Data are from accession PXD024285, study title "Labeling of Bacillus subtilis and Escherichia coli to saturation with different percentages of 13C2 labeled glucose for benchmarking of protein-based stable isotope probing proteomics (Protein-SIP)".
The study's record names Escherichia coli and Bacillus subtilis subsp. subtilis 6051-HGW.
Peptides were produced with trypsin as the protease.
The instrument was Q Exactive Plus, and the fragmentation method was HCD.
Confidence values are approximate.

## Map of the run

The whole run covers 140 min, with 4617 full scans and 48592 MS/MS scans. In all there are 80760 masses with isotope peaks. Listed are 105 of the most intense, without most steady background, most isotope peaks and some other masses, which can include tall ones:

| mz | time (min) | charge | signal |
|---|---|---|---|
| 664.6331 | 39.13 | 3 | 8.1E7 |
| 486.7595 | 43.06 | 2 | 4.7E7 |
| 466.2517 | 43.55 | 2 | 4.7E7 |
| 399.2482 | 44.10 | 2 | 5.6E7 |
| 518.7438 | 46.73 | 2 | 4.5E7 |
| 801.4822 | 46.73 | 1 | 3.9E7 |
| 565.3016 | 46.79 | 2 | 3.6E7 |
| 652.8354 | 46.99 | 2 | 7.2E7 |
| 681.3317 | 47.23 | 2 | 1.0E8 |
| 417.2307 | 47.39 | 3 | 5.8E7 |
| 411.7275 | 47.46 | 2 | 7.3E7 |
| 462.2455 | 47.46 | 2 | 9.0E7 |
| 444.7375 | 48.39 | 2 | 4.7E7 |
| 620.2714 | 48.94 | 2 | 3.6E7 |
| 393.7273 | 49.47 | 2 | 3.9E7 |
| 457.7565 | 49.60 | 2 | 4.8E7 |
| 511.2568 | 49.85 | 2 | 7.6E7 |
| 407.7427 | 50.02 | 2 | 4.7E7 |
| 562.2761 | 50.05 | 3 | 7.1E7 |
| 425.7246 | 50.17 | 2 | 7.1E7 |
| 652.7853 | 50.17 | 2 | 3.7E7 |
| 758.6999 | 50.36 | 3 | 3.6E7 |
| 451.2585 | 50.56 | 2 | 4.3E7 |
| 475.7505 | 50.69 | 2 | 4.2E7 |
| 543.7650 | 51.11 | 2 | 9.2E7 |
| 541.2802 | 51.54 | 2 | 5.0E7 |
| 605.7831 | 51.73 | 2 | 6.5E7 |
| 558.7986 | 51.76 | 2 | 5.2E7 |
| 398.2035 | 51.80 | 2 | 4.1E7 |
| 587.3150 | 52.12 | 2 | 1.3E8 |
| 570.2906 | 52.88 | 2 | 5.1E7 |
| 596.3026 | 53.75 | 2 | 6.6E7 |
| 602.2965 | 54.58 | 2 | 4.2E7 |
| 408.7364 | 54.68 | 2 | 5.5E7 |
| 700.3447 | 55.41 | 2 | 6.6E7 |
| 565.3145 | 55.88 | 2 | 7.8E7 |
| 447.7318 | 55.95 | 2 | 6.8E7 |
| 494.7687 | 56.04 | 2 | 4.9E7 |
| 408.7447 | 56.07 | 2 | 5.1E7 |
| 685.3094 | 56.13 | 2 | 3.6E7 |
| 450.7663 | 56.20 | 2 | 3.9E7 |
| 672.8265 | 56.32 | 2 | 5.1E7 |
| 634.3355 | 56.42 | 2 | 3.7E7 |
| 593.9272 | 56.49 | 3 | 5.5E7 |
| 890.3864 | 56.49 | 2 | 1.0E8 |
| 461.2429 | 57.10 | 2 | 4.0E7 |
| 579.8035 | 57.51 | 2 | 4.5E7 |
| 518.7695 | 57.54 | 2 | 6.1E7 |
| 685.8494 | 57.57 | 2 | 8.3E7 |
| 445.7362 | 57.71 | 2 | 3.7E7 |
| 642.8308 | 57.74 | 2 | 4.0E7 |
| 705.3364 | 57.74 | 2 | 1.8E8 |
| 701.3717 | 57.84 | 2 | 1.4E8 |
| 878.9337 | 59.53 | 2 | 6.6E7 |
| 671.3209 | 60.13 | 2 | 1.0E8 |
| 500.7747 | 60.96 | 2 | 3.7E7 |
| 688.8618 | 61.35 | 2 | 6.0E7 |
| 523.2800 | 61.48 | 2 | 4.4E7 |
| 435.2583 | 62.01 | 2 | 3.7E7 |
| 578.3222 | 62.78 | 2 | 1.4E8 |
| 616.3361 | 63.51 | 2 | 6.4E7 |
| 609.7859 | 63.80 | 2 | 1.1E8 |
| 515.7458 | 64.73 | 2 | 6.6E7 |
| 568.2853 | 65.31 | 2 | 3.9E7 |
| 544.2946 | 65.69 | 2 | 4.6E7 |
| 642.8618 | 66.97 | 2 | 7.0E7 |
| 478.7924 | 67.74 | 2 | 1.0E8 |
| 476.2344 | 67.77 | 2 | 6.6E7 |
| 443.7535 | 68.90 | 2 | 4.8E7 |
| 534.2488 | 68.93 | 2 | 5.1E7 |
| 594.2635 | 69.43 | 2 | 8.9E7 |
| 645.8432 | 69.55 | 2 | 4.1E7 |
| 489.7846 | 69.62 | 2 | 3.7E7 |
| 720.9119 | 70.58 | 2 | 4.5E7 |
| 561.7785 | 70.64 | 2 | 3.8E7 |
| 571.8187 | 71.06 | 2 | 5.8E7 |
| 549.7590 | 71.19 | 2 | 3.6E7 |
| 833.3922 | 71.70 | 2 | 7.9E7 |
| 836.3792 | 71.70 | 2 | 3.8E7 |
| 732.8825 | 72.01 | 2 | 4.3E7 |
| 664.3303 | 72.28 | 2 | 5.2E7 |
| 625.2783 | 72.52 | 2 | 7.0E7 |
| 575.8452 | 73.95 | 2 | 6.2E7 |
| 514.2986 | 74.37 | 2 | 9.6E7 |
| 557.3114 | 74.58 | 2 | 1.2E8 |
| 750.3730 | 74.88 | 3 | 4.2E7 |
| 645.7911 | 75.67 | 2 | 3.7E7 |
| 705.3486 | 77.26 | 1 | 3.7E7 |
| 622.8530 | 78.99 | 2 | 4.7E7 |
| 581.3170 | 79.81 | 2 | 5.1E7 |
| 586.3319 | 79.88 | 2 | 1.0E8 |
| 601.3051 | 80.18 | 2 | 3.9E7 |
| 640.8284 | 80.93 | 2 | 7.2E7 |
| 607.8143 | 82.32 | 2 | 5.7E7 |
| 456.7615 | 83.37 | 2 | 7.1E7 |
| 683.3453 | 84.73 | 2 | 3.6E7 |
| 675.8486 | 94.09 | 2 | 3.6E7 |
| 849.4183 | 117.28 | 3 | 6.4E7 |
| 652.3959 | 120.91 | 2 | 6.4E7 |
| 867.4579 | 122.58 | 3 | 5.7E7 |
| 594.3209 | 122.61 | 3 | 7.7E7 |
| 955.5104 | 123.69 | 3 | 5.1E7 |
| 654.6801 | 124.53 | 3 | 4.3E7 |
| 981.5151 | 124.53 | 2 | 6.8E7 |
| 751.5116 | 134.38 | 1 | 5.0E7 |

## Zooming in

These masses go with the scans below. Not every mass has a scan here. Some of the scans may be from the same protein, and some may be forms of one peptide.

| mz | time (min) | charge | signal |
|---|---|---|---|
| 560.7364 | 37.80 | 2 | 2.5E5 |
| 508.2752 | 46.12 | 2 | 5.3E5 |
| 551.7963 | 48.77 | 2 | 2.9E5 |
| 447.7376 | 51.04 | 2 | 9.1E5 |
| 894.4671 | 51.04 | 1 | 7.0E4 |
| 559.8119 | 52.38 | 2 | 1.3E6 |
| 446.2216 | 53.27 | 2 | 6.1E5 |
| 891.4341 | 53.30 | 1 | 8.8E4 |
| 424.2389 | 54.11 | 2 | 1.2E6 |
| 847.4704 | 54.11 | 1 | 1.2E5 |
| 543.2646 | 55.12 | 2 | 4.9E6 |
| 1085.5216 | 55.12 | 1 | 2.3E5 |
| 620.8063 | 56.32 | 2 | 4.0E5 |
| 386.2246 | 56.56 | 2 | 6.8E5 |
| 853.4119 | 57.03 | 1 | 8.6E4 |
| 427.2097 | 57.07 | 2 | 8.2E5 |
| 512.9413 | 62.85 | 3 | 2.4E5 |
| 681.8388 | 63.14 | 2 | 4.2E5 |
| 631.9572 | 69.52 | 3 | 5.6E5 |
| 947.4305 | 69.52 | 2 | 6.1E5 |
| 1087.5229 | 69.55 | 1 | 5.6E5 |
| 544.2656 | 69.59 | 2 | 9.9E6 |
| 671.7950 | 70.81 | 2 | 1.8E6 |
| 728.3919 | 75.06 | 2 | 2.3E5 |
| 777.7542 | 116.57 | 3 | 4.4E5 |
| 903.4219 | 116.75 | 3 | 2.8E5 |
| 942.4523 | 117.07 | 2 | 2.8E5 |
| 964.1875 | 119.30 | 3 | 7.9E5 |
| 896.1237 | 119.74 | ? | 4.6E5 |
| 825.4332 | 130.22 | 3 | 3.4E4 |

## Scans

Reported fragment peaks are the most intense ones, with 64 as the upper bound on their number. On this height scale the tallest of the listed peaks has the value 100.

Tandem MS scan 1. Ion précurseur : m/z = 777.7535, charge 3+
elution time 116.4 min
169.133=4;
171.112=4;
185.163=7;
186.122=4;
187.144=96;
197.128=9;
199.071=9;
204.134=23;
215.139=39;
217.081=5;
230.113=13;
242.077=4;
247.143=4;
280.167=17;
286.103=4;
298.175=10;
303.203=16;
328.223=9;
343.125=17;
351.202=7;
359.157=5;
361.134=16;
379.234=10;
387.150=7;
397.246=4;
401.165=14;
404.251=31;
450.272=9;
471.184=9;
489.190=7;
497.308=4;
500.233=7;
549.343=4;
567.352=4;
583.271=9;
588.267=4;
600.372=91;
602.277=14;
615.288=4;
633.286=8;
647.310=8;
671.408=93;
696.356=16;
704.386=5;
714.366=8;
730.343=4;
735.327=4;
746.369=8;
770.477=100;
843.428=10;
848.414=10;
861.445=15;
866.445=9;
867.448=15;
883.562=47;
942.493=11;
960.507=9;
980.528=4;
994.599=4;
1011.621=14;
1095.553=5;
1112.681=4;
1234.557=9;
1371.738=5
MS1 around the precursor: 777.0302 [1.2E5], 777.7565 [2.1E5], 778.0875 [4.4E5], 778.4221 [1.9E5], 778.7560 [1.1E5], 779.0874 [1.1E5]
Interpreted peaks: 204.134 = y2 +GK, 303.203 = y3 +V, 404.251 = y4 +T, 600.372 = y6 +PV, 671.408 = y7 +A, 770.477 = y8 +V, 883.562 = y9 +L, 1011.621 = y10 +Q, 1371.738 = y14, 215.139 = b2 +TI, 328.223 = b3 +I, 714.366 = b7, 861.445 = b8 +F, 960.507 = b9 +V, 186.122 = y2-H2O, 994.599 = y10-NH3, 497.308 = y10-H2O++, 197.128 = b2-H2O, 696.356 = b7-H2O, 843.428 = b8-H2O, 942.493 = b9-H2O, 187.144 = a2, 171.112 = int IG, 199.071 = int DT-H2O, 217.081 = int DT, 230.113 = int TQ, 247.143 = int VF, 280.167 = int PVT-H2O, 298.175 = int PVT, 359.157 = int VGSD, 361.134 = int GSDT, 387.150 = int GDDV, 397.246 = int PVTV, 401.165 = int IGDD
Leading candidate: TIIGDDVFVGSDTQLVAPVTVGK (prob. 99%)
Protein: Bifunctional protein GlmU (glmU, P0ACC8)

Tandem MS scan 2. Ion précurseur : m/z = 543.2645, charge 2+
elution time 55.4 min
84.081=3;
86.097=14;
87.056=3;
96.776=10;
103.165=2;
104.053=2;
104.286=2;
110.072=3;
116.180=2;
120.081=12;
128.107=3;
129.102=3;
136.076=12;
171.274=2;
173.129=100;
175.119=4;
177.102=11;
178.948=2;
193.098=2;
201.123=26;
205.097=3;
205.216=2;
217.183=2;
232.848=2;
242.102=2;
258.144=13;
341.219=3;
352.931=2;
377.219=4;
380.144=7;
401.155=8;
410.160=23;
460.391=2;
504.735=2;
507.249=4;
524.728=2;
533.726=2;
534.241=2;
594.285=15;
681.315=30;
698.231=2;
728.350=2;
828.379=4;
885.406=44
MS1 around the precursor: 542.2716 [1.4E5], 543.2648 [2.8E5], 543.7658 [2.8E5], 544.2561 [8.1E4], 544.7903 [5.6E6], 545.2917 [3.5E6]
Interpreted peaks: 175.119 = y1 +R, 507.249 = y5, 594.285 = y6 +S, 681.315 = y7 +S, 828.379 = y8 +F, 885.406 = y9 +G, 201.123 = b2 +SI, 258.144 = b3 +G, 173.129 = a2, 177.102 = int GF-CO, 205.097 = int GF, 86.097 = immonium L/I, 120.081 = immonium F
Leading candidate: SIGFSSSSTGR (prob. 99%)
Protein: Pyrimidine/purine nucleoside phosphorylase (ppnP, P0C039)

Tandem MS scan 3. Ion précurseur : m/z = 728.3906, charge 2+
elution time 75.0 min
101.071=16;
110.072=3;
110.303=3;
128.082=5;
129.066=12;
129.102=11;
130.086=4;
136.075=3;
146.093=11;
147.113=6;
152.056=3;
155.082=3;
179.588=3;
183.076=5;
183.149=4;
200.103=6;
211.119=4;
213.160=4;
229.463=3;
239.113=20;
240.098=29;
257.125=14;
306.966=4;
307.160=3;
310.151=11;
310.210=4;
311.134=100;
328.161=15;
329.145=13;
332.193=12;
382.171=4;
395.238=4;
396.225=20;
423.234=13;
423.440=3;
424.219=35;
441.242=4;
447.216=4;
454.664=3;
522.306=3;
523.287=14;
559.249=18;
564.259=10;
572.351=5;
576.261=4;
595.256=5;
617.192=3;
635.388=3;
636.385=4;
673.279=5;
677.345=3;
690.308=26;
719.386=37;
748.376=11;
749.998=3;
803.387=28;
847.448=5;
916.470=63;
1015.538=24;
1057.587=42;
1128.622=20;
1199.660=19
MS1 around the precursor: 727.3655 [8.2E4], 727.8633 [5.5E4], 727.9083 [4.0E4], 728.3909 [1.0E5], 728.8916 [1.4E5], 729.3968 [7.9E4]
Interpreted peaks: 147.113 = y1 +K, 332.193 = y3 +NA, 447.216 = y4 +D, 576.261 = y5 +E, 690.308 = y6 +N, 803.387 = y7 +I, 916.470 = y8 +L, 1015.538 = y9 +V, 1128.622 = y10 +L, 1199.660 = y11 +A, 257.125 = b2 +QQ, 328.161 = b3 +A, 441.242 = b4 +L, 129.102 = y1-H2O, 130.086 = y1-NH3, 673.279 = y6-NH3, 239.113 = b2-H2O, 240.098 = b2-NH3, 310.151 = b3-H2O, 311.134 = b3-NH3, 423.234 = b4-H2O, 424.219 = b4-NH3, 522.306 = b5-H2O, 523.287 = b5-NH3, 635.388 = b6-H2O, 101.071 = a1, 719.386 = p-H2O++, 200.103 = int QA, 213.160 = int LV
Leading candidate: QQALVLINEDNAK (prob. 99%)
Protein: UDP-N-acetylenolpyruvoylglucosamine reductase (murB, Q8X711)

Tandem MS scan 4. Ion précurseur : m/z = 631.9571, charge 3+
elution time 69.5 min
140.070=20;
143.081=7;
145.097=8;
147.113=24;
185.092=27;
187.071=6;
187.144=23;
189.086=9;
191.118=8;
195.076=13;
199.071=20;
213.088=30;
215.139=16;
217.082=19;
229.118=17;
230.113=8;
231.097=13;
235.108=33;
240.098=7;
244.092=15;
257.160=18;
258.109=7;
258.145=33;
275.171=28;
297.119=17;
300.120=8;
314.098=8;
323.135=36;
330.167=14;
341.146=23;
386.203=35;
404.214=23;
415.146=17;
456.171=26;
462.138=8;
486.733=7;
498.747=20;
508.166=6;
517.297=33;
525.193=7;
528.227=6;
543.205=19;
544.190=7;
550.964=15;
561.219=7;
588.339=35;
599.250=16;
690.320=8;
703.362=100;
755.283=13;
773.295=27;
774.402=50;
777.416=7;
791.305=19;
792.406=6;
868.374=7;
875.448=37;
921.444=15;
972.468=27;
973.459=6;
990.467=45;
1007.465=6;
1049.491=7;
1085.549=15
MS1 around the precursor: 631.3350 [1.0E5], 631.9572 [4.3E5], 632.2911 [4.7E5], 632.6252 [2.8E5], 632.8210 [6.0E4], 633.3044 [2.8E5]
Interpreted peaks: 147.113 = y1 +K, 275.171 = y2 +Q, 404.214 = y3 +E, 517.297 = y4 +L, 588.339 = y5 +A, 703.362 = y6 +D, 774.402 = y7 +A, 875.448 = y8 +T, 990.467 = y9 +D, 231.097 = b2 +ET, 561.219 = b5 +QDS, 791.305 = b7 +ET, 257.160 = y2-H2O, 258.145 = y2-NH3, 386.203 = y3-H2O, 972.468 = y9-H2O, 973.459 = y9-NH3, 486.733 = y9-H2O++, 1085.549 = y10-H2O, 213.088 = b2-H2O, 341.146 = b3-H2O, 456.171 = b4-H2O, 543.205 = b5-H2O, 544.190 = b5-NH3, 773.295 = b7-H2O, 187.071 = int AD, 187.144 = int TL-CO, 189.086 = int SE-CO, 199.071 = int SE-H2O, 215.139 = int TL, 217.082 = int SE, 229.118 = int LD, 230.113 = int TQ, 240.098 = int EQ-H2O, 244.092 = int QD, 258.109 = int EQ, 330.167 = int TLD
Leading candidate: ETQDSETLDTADALEQK (prob. 99%)
Protein: RNA polymerase sigma-54 factor (rpoN, P24255)

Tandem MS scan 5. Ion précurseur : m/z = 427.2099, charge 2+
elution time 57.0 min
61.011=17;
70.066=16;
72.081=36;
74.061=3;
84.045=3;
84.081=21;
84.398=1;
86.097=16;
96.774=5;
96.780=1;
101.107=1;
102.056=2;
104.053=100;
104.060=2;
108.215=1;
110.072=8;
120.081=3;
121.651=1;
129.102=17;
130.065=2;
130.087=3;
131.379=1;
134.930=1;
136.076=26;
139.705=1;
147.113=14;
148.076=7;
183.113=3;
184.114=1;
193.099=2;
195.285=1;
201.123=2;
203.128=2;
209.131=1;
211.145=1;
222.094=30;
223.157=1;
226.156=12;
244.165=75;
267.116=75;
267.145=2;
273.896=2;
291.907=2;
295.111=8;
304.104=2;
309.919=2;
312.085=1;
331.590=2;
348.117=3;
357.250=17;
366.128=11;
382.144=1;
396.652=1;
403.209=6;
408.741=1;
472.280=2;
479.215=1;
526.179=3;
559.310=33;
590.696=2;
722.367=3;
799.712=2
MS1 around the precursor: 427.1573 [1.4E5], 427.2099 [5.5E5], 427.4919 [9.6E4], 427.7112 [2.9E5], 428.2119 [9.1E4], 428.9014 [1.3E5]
Interpreted peaks: 147.113 = y1 +K, 244.165 = y2 +P, 357.250 = y3 +L, 472.280 = y4 +D, 559.310 = y5 +S, 722.367 = y6 +Y, 295.111 = b2 +MY, 382.144 = b3 +S, 129.102 = y1-H2O, 130.087 = y1-NH3, 226.156 = y2-H2O, 267.116 = a2, 211.145 = int LP, 348.117 = int YSD-H2O, 366.128 = int YSD, 479.215 = int YSDL, 70.066 = immonium P, 84.081 = immonium K-NH3, 86.097 = immonium L/I, 101.107 = immonium K, 104.053 = immonium M, 136.076 = immonium Y
Leading candidate: MYSDLPK (prob. 99%)
Protein: Bifunctional protein GlmU (glmU, P0ACC8)

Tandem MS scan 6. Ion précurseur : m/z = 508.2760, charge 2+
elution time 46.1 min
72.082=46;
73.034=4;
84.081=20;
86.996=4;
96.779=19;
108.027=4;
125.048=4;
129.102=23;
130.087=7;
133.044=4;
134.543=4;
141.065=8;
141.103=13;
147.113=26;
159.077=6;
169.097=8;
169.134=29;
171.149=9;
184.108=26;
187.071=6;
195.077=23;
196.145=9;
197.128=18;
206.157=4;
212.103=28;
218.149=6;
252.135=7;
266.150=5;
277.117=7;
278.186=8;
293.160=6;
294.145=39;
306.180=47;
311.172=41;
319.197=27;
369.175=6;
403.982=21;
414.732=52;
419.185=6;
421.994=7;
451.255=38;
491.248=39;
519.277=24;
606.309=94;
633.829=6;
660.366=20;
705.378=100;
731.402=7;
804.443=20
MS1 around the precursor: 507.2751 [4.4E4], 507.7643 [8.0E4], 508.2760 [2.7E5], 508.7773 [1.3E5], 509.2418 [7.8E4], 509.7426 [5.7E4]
Interpreted peaks: 147.113 = y1 +K, 218.149 = y2 +A, 319.197 = y3 +T, 519.277 = y5 +AE, 606.309 = y6 +S, 705.378 = y7 +V, 804.443 = y8 +V, 451.255 = y9++ +P, 212.103 = b2 +NP, 311.172 = b3 +V, 129.102 = y1-H2O, 130.087 = y1-NH3, 195.077 = b2-NH3, 293.160 = b3-H2O, 294.145 = b3-NH3, 184.108 = a2, 141.065 = int SA-H2O, 159.077 = int SA, 169.134 = int PV-CO, 197.128 = int PV, 72.082 = immonium V, 84.081 = immonium K-NH3
Leading candidate: NPVVSAETAK (prob. 99%)
Protein: UDP-N-acetylenolpyruvoylglucosamine reductase (murB, Q8X711)

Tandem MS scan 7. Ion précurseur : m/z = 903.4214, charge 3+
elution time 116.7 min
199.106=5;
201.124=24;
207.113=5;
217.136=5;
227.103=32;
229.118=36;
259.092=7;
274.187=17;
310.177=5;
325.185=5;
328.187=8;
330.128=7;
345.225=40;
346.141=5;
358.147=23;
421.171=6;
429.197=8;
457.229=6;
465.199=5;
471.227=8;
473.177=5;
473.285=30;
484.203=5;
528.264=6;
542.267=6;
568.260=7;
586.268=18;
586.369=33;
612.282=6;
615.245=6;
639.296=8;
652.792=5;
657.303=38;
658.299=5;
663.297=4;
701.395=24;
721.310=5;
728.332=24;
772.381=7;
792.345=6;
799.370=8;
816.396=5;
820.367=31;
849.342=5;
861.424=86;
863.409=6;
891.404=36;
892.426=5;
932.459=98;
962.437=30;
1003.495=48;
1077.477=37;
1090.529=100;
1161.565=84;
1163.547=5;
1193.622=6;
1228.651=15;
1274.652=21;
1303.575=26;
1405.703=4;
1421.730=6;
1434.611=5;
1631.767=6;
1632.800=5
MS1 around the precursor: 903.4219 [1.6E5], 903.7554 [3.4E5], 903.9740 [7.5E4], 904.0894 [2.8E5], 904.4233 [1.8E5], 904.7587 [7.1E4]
Interpreted peaks: 274.187 = y2 +VR, 345.225 = y3 +A, 473.285 = y4 +Q, 586.369 = y5 +I, 701.395 = y6 +D, 861.424 = y7 +C(cam), 932.459 = y8 +A, 1003.495 = y9 +A, 1090.529 = y10 +S, 1161.565 = y11 +A, 1274.652 = y12 +I, 1405.703 = y13 +M, 1631.767 = y15 +PE, 816.396 = y15++, 229.118 = b2 +EV, 328.187 = b3 +V, 457.229 = b4 +E, 586.268 = b5 +E, 657.303 = b6 +A, 820.367 = b7 +Y, 891.404 = b8 +A, 962.437 = b9 +A, 1077.477 = b10 +D, 1303.575 = b12 +PE, 1434.611 = b13 +M, 310.177 = b3-H2O, 568.260 = b5-H2O, 639.296 = b6-H2O, 201.124 = a2, 863.409 = a8, 199.106 = int PE-CO, 227.103 = int PE, 259.092 = int EE, 330.128 = int EEA, 421.171 = int YAAD, 429.197 = int VEEA, 471.227 = int PEMI, 542.267 = int PEMIA
Leading candidate: EVVEEAYAADPEMIASAAC(cam)DIQAVR (prob. 98%)
Protein: Serine acetyltransferase (cysE, P0A9D6)

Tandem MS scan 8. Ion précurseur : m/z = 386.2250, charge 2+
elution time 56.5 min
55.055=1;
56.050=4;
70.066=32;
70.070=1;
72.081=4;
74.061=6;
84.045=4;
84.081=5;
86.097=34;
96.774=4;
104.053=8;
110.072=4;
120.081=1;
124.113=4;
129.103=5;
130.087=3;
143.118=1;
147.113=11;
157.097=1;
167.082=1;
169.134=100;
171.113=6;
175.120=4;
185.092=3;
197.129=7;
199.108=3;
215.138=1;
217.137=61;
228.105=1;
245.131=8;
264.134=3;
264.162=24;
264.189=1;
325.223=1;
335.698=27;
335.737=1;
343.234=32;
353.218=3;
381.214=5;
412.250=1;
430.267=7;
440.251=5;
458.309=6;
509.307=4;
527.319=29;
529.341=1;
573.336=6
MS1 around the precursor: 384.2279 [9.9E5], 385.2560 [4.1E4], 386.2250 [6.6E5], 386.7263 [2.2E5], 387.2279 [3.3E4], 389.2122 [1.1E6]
Interpreted peaks: 147.113 = y1 +K, 343.234 = y3 +PV, 430.267 = y4 +S, 527.319 = y5 +P, 264.162 = y5++, 245.131 = b2 +LM, 129.103 = y1-H2O, 130.087 = y1-NH3, 325.223 = y3-H2O, 412.250 = y4-H2O, 509.307 = y5-H2O, 217.137 = a2, 157.097 = int PS-CO, 167.082 = int PS-H2O, 169.134 = int PV-CO, 185.092 = int PS, 197.129 = int PV, 381.214 = int PSPV, 70.066 = immonium P, 72.081 = immonium V, 84.081 = immonium K-NH3, 86.097 = immonium L/I, 104.053 = immonium M
Leading candidate: LMPSPVK (prob. 95%)
Protein: Methionyl-tRNA formyltransferase (fmt, Q8X8F1)

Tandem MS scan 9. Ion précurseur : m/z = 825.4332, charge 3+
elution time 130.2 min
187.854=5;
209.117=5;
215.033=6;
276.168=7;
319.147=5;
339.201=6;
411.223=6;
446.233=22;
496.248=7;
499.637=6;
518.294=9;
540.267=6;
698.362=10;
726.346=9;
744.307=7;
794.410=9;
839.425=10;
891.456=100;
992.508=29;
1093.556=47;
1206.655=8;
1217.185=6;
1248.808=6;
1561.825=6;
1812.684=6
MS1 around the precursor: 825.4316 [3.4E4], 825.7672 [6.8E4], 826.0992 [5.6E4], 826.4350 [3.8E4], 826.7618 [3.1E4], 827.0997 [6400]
Interpreted peaks: 276.168 = y2 +TR, 518.294 = y4 +LE, 794.410 = y6 +FE, 891.456 = y7 +P, 446.233 = y7++, 992.508 = y8 +T, 1093.556 = y9 +T, 339.201 = b4, 1561.825 = y14-NH3, 411.223 = int PALE, 540.267 = int PALEE, 726.346 = int PALEEW
Leading candidate: GIPALEEWLTSALTTPFELETR (prob. 90%)
Protein: Molybdopterin adenylyltransferase (mog, P0AF04)

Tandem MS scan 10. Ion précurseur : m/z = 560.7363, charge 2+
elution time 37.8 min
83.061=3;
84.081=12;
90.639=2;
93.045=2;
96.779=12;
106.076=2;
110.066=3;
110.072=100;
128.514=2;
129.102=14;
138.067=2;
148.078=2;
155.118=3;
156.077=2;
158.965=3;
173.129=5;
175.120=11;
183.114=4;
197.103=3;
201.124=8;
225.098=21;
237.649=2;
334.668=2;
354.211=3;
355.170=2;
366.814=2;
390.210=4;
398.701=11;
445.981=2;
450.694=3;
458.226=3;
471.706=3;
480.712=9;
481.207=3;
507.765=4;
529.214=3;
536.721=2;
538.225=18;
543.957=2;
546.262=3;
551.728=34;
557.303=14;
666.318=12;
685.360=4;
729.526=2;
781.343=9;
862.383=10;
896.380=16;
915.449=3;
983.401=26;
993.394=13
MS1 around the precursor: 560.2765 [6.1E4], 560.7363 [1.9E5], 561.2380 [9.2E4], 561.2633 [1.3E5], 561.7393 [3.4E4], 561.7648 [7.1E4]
Interpreted peaks: 175.120 = y1 +R, 390.210 = y3 +QS, 666.318 = y5 +FE, 781.343 = y6 +D, 896.380 = y7 +D, 983.401 = y8 +S, 225.098 = b2 +HS, 197.103 = a2, 551.728 = p-H2O++, 110.072 = immonium H
Leading candidate: HSDDFEQSR (prob. 99%)
Protein: Ribosomal RNA small subunit methyltransferase C (rsmC, Q8X510)

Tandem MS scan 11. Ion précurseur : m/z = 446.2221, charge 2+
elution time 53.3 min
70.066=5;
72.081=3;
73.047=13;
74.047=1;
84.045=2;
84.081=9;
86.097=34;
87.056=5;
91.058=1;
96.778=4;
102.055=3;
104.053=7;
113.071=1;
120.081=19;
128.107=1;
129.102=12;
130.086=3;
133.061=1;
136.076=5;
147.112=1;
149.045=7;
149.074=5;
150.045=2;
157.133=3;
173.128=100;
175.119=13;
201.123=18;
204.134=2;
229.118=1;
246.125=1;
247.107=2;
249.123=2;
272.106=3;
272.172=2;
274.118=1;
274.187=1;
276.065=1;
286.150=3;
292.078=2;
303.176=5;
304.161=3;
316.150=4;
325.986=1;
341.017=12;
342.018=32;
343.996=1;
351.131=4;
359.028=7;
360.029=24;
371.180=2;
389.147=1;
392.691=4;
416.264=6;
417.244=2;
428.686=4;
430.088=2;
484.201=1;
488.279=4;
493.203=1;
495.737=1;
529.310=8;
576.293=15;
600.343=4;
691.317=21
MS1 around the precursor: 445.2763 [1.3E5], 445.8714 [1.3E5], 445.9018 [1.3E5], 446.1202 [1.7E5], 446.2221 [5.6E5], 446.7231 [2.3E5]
Interpreted peaks: 175.119 = y1 +R, 303.176 = y2 +Q, 416.264 = y3 +L, 576.293 = y4 +C(cam), 691.317 = y5 +D, 201.123 = b2 +SL, 316.150 = b3 +D, 286.150 = y2-NH3, 173.128 = a2, 229.118 = int LD, 276.065 = int DC(cam), 389.147 = int LDC(cam), 84.045 = immonium Q-NH3, 86.097 = immonium L/I
Leading candidate: SLDC(cam)LQR (prob. 99%)
Protein: Quinone oxidoreductase 1 (qorA, P28304)

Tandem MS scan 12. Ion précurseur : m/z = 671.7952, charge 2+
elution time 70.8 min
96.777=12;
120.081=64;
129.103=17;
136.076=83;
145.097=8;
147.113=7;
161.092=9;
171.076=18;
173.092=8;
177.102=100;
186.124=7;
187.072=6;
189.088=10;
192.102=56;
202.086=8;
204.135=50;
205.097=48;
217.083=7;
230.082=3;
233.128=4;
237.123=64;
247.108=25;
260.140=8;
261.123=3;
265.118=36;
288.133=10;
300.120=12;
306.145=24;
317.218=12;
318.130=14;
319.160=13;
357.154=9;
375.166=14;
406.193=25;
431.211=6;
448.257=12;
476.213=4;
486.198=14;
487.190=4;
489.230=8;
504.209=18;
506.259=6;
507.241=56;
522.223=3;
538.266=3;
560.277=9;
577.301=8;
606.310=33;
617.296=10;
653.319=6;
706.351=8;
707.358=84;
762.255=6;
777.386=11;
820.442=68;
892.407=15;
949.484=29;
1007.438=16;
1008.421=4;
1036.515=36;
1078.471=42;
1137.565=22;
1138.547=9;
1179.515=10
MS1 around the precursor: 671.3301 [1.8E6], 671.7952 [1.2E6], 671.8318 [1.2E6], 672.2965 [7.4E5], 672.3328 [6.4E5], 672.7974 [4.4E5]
Interpreted peaks: 147.113 = y1 +K, 204.135 = y2 +G, 317.218 = y3 +I, 448.257 = y4 +M, 577.301 = y5 +E, 706.351 = y6 +E, 777.386 = y7 +A, 892.407 = y8 +D, 1007.438 = y9 +D, 1078.471 = y10 +A, 1179.515 = y11 +T, 265.118 = b2 +YT, 129.103 = y1-H2O, 186.124 = y2-H2O, 560.277 = y5-NH3, 247.108 = b2-H2O, 237.123 = a2, 136.076 = immonium Y
Leading candidate: YTADDAEEMIGK (prob. 99%)
Protein: Outer-membrane lipoprotein LolB (lolB, P61321)

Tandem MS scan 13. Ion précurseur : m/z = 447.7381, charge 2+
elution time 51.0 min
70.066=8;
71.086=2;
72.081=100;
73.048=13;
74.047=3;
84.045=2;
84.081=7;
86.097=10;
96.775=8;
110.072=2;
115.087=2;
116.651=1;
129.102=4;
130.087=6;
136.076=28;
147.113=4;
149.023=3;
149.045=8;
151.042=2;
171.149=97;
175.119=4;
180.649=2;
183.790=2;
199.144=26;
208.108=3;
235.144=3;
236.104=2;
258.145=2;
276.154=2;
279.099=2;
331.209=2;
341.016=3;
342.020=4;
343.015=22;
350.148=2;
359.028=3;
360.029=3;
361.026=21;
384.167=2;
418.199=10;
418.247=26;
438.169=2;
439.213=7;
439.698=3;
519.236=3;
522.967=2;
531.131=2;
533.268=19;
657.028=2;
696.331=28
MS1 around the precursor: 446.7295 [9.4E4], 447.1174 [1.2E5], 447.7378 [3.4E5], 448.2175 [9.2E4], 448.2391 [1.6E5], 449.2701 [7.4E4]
Interpreted peaks: 175.119 = y1 +R, 331.209 = y3 +VG, 533.268 = y5 +DS, 696.331 = y6 +Y, 199.144 = b2 +VV, 171.149 = a2, 279.099 = int YD, 72.081 = immonium V, 136.076 = immonium Y
Leading candidate: VVYDSVGR (prob. 99%)
Protein: Quinone oxidoreductase 1 (qorA, P28304)

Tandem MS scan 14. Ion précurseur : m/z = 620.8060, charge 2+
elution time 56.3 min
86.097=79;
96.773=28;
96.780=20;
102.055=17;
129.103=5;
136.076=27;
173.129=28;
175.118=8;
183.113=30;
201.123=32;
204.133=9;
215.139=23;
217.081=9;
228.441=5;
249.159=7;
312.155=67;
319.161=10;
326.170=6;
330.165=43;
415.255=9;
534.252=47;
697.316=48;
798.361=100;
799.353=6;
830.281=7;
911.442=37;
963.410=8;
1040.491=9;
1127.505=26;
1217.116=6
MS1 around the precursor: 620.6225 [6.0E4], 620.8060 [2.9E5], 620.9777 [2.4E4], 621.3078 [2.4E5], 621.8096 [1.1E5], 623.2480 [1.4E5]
Interpreted peaks: 204.133 = y2 +GK, 319.161 = y3 +N(deam), 534.252 = y5 +SQ, 697.316 = y6 +Y, 798.361 = y7 +T, 911.442 = y8 +I, 1040.491 = y9 +E, 201.123 = b2 +LS, 330.165 = b3 +E, 129.103 = y1-H2O, 183.113 = b2-H2O, 312.155 = b3-H2O, 173.129 = a2, 215.139 = int IT, 217.081 = int SE, 86.097 = immonium L/I, 102.055 = immonium E, 136.076 = immonium Y
Leading candidate: LSEITYSQN(deam)GK (prob. 98%)
Protein: Outer-membrane lipoprotein LolB (lolB, P61321)

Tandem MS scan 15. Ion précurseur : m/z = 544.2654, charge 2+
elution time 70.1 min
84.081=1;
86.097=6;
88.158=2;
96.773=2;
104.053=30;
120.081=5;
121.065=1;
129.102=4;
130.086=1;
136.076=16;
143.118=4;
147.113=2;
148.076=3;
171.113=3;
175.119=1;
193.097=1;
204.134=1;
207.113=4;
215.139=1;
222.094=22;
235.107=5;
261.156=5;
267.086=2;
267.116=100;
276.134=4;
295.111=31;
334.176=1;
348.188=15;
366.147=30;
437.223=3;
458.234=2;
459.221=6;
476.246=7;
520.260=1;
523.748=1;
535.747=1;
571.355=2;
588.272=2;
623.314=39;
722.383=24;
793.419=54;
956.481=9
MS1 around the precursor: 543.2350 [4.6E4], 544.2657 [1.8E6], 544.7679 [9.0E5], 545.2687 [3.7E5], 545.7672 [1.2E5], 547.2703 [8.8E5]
Interpreted peaks: 147.113 = y1 +K, 204.134 = y2 +G, 261.156 = y3 +G, 348.188 = y4 +S, 476.246 = y5 +Q, 623.314 = y6 +F, 722.383 = y7 +V, 793.419 = y8 +A, 956.481 = y9 +Y, 295.111 = b2 +MY, 366.147 = b3 +A, 129.102 = y1-H2O, 130.086 = y1-NH3, 458.234 = y5-H2O, 459.221 = y5-NH3, 267.116 = a2, 535.747 = p-NH3++, 143.118 = int AV-CO, 171.113 = int AV, 207.113 = int YA-CO, 235.107 = int YA, 276.134 = int FQ, 334.176 = int YAV, 84.081 = immonium K-NH3, 104.053 = immonium M, 120.081 = immonium F, 136.076 = immonium Y
Leading candidate: MYAVFQSGGK (prob. 99%)
Protein: Large ribosomal subunit protein bL21 (rplU, P0AG49)

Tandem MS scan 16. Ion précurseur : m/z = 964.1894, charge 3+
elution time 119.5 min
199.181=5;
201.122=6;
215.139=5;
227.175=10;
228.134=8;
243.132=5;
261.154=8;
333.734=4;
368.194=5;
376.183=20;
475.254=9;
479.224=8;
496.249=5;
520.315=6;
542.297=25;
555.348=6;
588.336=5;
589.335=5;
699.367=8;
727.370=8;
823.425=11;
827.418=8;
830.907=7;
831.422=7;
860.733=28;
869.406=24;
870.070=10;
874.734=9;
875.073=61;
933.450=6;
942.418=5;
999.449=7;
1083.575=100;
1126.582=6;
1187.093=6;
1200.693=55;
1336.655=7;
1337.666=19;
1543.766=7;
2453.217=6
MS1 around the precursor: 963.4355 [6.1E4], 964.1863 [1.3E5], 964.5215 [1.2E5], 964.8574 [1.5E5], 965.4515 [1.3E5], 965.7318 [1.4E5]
Interpreted peaks: 261.154 = y2 +NK, 376.183 = y3 +D, 475.254 = y4 +V, 588.336 = y5 +L, 1083.575 = y10, 542.297 = y10++, 227.175 = b2 +LL, 555.348 = b5 +LTN, 699.367 = y6-NH3, 199.181 = a2, 368.194 = int PGNV, 496.249 = int PGNVQ
Leading candidate: LLLTNPLGSTELELNAQPGNVQLVDNK (prob. 90%)
Protein: Outer-membrane lipoprotein LolB (lolB, P61321)

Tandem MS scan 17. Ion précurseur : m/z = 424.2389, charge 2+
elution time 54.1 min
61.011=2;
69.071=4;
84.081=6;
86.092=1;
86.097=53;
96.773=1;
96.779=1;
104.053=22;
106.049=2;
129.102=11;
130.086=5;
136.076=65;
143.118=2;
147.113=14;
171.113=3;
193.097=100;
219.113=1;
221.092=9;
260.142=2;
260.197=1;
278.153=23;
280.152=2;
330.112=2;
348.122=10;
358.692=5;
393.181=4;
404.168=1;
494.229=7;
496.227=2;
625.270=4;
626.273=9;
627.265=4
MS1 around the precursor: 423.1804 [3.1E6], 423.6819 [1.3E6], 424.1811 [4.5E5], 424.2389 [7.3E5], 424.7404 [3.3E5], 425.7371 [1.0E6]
Interpreted peaks: 147.113 = y1 +K, 260.197 = y2 +I, 171.113 = b2 +IG, 129.102 = y1-H2O, 130.086 = y1-NH3, 280.152 = y5-NH3++, 358.692 = y7-H2O++, 143.118 = a2, 84.081 = immonium K-NH3, 86.097 = immonium L/I
Leading candidate: IGTGC(cam)VIK (prob. 90%)
Protein: Bifunctional protein GlmU (glmU, P0ACC8)

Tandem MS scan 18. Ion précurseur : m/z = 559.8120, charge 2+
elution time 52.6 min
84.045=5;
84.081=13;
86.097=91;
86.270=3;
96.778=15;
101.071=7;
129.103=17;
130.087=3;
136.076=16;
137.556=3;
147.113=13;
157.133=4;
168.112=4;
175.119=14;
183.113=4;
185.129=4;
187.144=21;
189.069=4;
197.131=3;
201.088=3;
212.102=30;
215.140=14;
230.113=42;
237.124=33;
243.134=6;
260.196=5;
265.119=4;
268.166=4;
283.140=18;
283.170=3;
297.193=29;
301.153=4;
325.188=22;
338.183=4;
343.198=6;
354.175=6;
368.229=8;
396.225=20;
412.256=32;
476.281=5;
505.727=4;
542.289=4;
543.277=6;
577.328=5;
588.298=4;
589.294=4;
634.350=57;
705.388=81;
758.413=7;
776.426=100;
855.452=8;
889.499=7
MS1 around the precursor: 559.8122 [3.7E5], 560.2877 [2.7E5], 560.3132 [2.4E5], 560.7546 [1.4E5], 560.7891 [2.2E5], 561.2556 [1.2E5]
Interpreted peaks: 175.119 = y1 +R, 476.281 = y4 +TVT, 577.328 = y5 +T, 634.350 = y6 +G, 705.388 = y7 +A, 776.426 = y8 +A, 889.499 = y9 +I, 230.113 = b3 +GAT, 343.198 = b4 +I, 542.289 = b7 +AAG, 758.413 = y8-H2O, 212.102 = b3-H2O, 325.188 = b4-H2O, 396.225 = b5-H2O, 101.071 = a2, 157.133 = int IA-CO, 185.129 = int IA, 187.144 = int TI-CO, 215.140 = int TI, 86.097 = immonium L/I
Leading candidate: GATIAAGTTVTR (prob. 99%)
Protein: Bifunctional protein GlmU (glmU, P0ACC8)

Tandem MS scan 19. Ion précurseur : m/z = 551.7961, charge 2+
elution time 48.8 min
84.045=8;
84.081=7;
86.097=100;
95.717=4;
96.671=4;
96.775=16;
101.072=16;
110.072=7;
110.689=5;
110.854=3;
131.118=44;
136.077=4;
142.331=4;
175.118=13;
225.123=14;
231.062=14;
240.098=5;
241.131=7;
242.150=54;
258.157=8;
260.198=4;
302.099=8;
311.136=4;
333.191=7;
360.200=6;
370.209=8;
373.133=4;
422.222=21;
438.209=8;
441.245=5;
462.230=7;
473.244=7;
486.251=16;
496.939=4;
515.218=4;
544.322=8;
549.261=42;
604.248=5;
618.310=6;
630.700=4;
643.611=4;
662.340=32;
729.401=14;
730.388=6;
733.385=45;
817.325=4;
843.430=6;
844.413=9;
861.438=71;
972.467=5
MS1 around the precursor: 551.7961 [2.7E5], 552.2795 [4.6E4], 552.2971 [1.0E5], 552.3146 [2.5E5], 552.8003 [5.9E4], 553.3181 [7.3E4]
Interpreted peaks: 175.118 = y1 +R, 333.191 = y3 +TG, 462.230 = y4 +E, 549.261 = y5 +S, 662.340 = y6 +L, 733.385 = y7 +A, 861.438 = y8 +Q, 242.150 = b2 +LQ, 370.209 = b3 +Q, 441.245 = b4 +A, 843.430 = y8-H2O, 844.413 = y8-NH3, 422.222 = y8-H2O++, 972.467 = y9-NH3, 486.251 = y9-H2O++, 225.123 = b2-NH3, 84.045 = immonium E-H2O, 86.097 = immonium L/I, 101.072 = immonium Q
Leading candidate: LQQALSETGR (prob. 99%)
Protein: Esterase YjfP (yjfP, P39298)

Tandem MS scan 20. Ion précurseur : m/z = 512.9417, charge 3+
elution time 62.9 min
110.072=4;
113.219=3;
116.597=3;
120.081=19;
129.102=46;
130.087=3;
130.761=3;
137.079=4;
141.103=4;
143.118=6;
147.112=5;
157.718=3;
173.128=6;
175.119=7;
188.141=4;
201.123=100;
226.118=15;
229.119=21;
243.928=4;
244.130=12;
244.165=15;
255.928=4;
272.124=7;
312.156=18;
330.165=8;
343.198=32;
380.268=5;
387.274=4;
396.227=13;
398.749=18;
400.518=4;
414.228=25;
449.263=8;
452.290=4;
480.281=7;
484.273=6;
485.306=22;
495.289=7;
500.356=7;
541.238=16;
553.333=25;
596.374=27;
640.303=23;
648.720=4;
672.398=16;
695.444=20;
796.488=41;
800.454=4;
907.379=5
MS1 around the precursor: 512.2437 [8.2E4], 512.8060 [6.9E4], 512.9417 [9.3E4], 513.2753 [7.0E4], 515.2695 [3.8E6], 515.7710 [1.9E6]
Interpreted peaks: 175.119 = y1 +R, 387.274 = y3 +VL, 500.356 = y4 +L, 672.398 = y6 +GD, 800.454 = y7 +Q, 449.263 = y8++ +P, 541.238 = b5, 640.303 = b6 +V, 272.124 = b3-H2O, 110.072 = immonium H
Leading candidate: STTHNVPQGDLVLR (prob. 90%)
Protein: Acyl-CoA thioester hydrolase YciA (yciA, P0A8Z0)

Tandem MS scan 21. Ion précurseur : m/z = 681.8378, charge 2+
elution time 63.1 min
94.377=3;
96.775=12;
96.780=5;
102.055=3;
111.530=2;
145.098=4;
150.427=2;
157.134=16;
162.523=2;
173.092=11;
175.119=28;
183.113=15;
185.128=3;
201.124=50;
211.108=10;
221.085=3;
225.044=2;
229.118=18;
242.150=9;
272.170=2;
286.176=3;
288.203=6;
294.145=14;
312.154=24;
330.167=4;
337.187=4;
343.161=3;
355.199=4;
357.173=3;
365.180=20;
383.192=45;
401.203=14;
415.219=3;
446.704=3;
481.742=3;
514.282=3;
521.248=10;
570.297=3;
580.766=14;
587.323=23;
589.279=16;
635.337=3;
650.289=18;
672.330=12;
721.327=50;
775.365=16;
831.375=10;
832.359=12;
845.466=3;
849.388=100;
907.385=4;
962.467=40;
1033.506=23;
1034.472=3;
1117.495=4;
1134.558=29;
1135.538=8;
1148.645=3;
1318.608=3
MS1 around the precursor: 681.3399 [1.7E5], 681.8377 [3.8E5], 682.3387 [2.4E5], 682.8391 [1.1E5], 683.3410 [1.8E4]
Interpreted peaks: 175.119 = y1 +R, 521.248 = y4 +NMT, 650.289 = y5 +E, 721.327 = y6 +A, 849.388 = y7 +Q, 962.467 = y8 +I, 481.742 = y8++, 1033.506 = y9 +A, 1134.558 = y10 +T, 229.118 = b2 +EV, 330.167 = b3 +T, 401.203 = b4 +A, 514.282 = b5 +I, 831.375 = y7-H2O, 832.359 = y7-NH3, 211.108 = b2-H2O, 312.154 = b3-H2O, 383.192 = b4-H2O, 102.055 = a1, 201.124 = a2, 145.098 = int TA-CO, 157.134 = int AI-CO, 173.092 = int TA, 185.128 = int AI, 242.150 = int IQ, 286.176 = int TAI
Leading candidate: EVTAIQAENMTR (prob. 99%)
Protein: Nicotinate-nucleotide--dimethylbenzimidazole phosphoribosyltransferase (cobT, Q8X8V0)

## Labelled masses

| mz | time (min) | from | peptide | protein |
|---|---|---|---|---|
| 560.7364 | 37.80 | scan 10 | HSDDFEQSR | rsmC |
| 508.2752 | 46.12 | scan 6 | NPVVSAETAK | murB |
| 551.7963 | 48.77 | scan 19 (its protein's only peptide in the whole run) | LQQALSETGR | yjfP (rests on one peptide) |
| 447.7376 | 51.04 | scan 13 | VVYDSVGR | qorA |
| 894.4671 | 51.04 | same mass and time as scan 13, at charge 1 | VVYDSVGR | qorA |
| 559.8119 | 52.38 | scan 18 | GATIAAGTTVTR | glmU |
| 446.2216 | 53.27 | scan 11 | SLDC(cam)LQR | qorA |
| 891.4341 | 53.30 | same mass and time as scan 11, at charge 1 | SLDC(cam)LQR | qorA |
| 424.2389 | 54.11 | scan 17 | IGTGC(cam)VIK | glmU |
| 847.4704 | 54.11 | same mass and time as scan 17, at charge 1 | IGTGC(cam)VIK | glmU |
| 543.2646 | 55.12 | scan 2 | SIGFSSSSTGR | ppnP |
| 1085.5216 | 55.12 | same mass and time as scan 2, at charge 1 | SIGFSSSSTGR | ppnP |
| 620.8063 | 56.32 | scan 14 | LSEITYSQN(deam)GK | lolB |
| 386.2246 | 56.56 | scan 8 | LMPSPVK | fmt |
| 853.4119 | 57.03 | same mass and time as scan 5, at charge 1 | MYSDLPK | glmU |
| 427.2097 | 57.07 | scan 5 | MYSDLPK | glmU |
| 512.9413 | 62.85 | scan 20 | STTHNVPQGDLVLR | yciA |
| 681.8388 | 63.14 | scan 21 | EVTAIQAENMTR | cobT |
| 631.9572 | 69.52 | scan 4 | ETQDSETLDTADALEQK | rpoN |
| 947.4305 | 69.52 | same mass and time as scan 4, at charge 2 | ETQDSETLDTADALEQK | rpoN |
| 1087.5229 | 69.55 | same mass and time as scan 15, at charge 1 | MYAVFQSGGK | rplU |
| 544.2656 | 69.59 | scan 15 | MYAVFQSGGK | rplU |
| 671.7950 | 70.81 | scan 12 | YTADDAEEMIGK | lolB |
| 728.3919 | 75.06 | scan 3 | QQALVLINEDNAK | murB |
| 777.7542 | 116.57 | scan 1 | TIIGDDVFVGSDTQLVAPVTVGK | glmU |
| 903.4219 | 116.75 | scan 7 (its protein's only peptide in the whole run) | EVVEEAYAADPEMIASAAC(cam)DIQAVR | cysE (rests on one peptide) |
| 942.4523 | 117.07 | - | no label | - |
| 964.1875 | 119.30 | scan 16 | LLLTNPLGSTELELNAQPGNVQLVDNK | lolB |
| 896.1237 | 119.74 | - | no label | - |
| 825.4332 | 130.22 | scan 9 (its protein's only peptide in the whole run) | GIPALEEWLTSALTTPFELETR | mog (rests on one peptide) |

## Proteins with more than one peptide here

- Scans 1, 5, 17 and 18: 4 peptides of Bifunctional protein GlmU (glmU, P0ACC8). These scans cover residues 19-25, 292-299 and 395-429 of its 456 residues.
- Scans 3 and 6: 2 peptides of UDP-N-acetylenolpyruvoylglucosamine reductase (murB, Q8X711). These scans cover residues 233-242 and 287-299 of its 342 residues.
- Scans 11 and 13: 2 peptides of Quinone oxidoreductase 1 (qorA, P28304). These scans cover residues 212-219 and 225-231 of its 327 residues.
- Scans 12, 14 and 16: 3 peptides of Outer-membrane lipoprotein LolB (lolB, P61321). These scans cover residues 83-109, 113-124 and 157-167 of its 207 residues.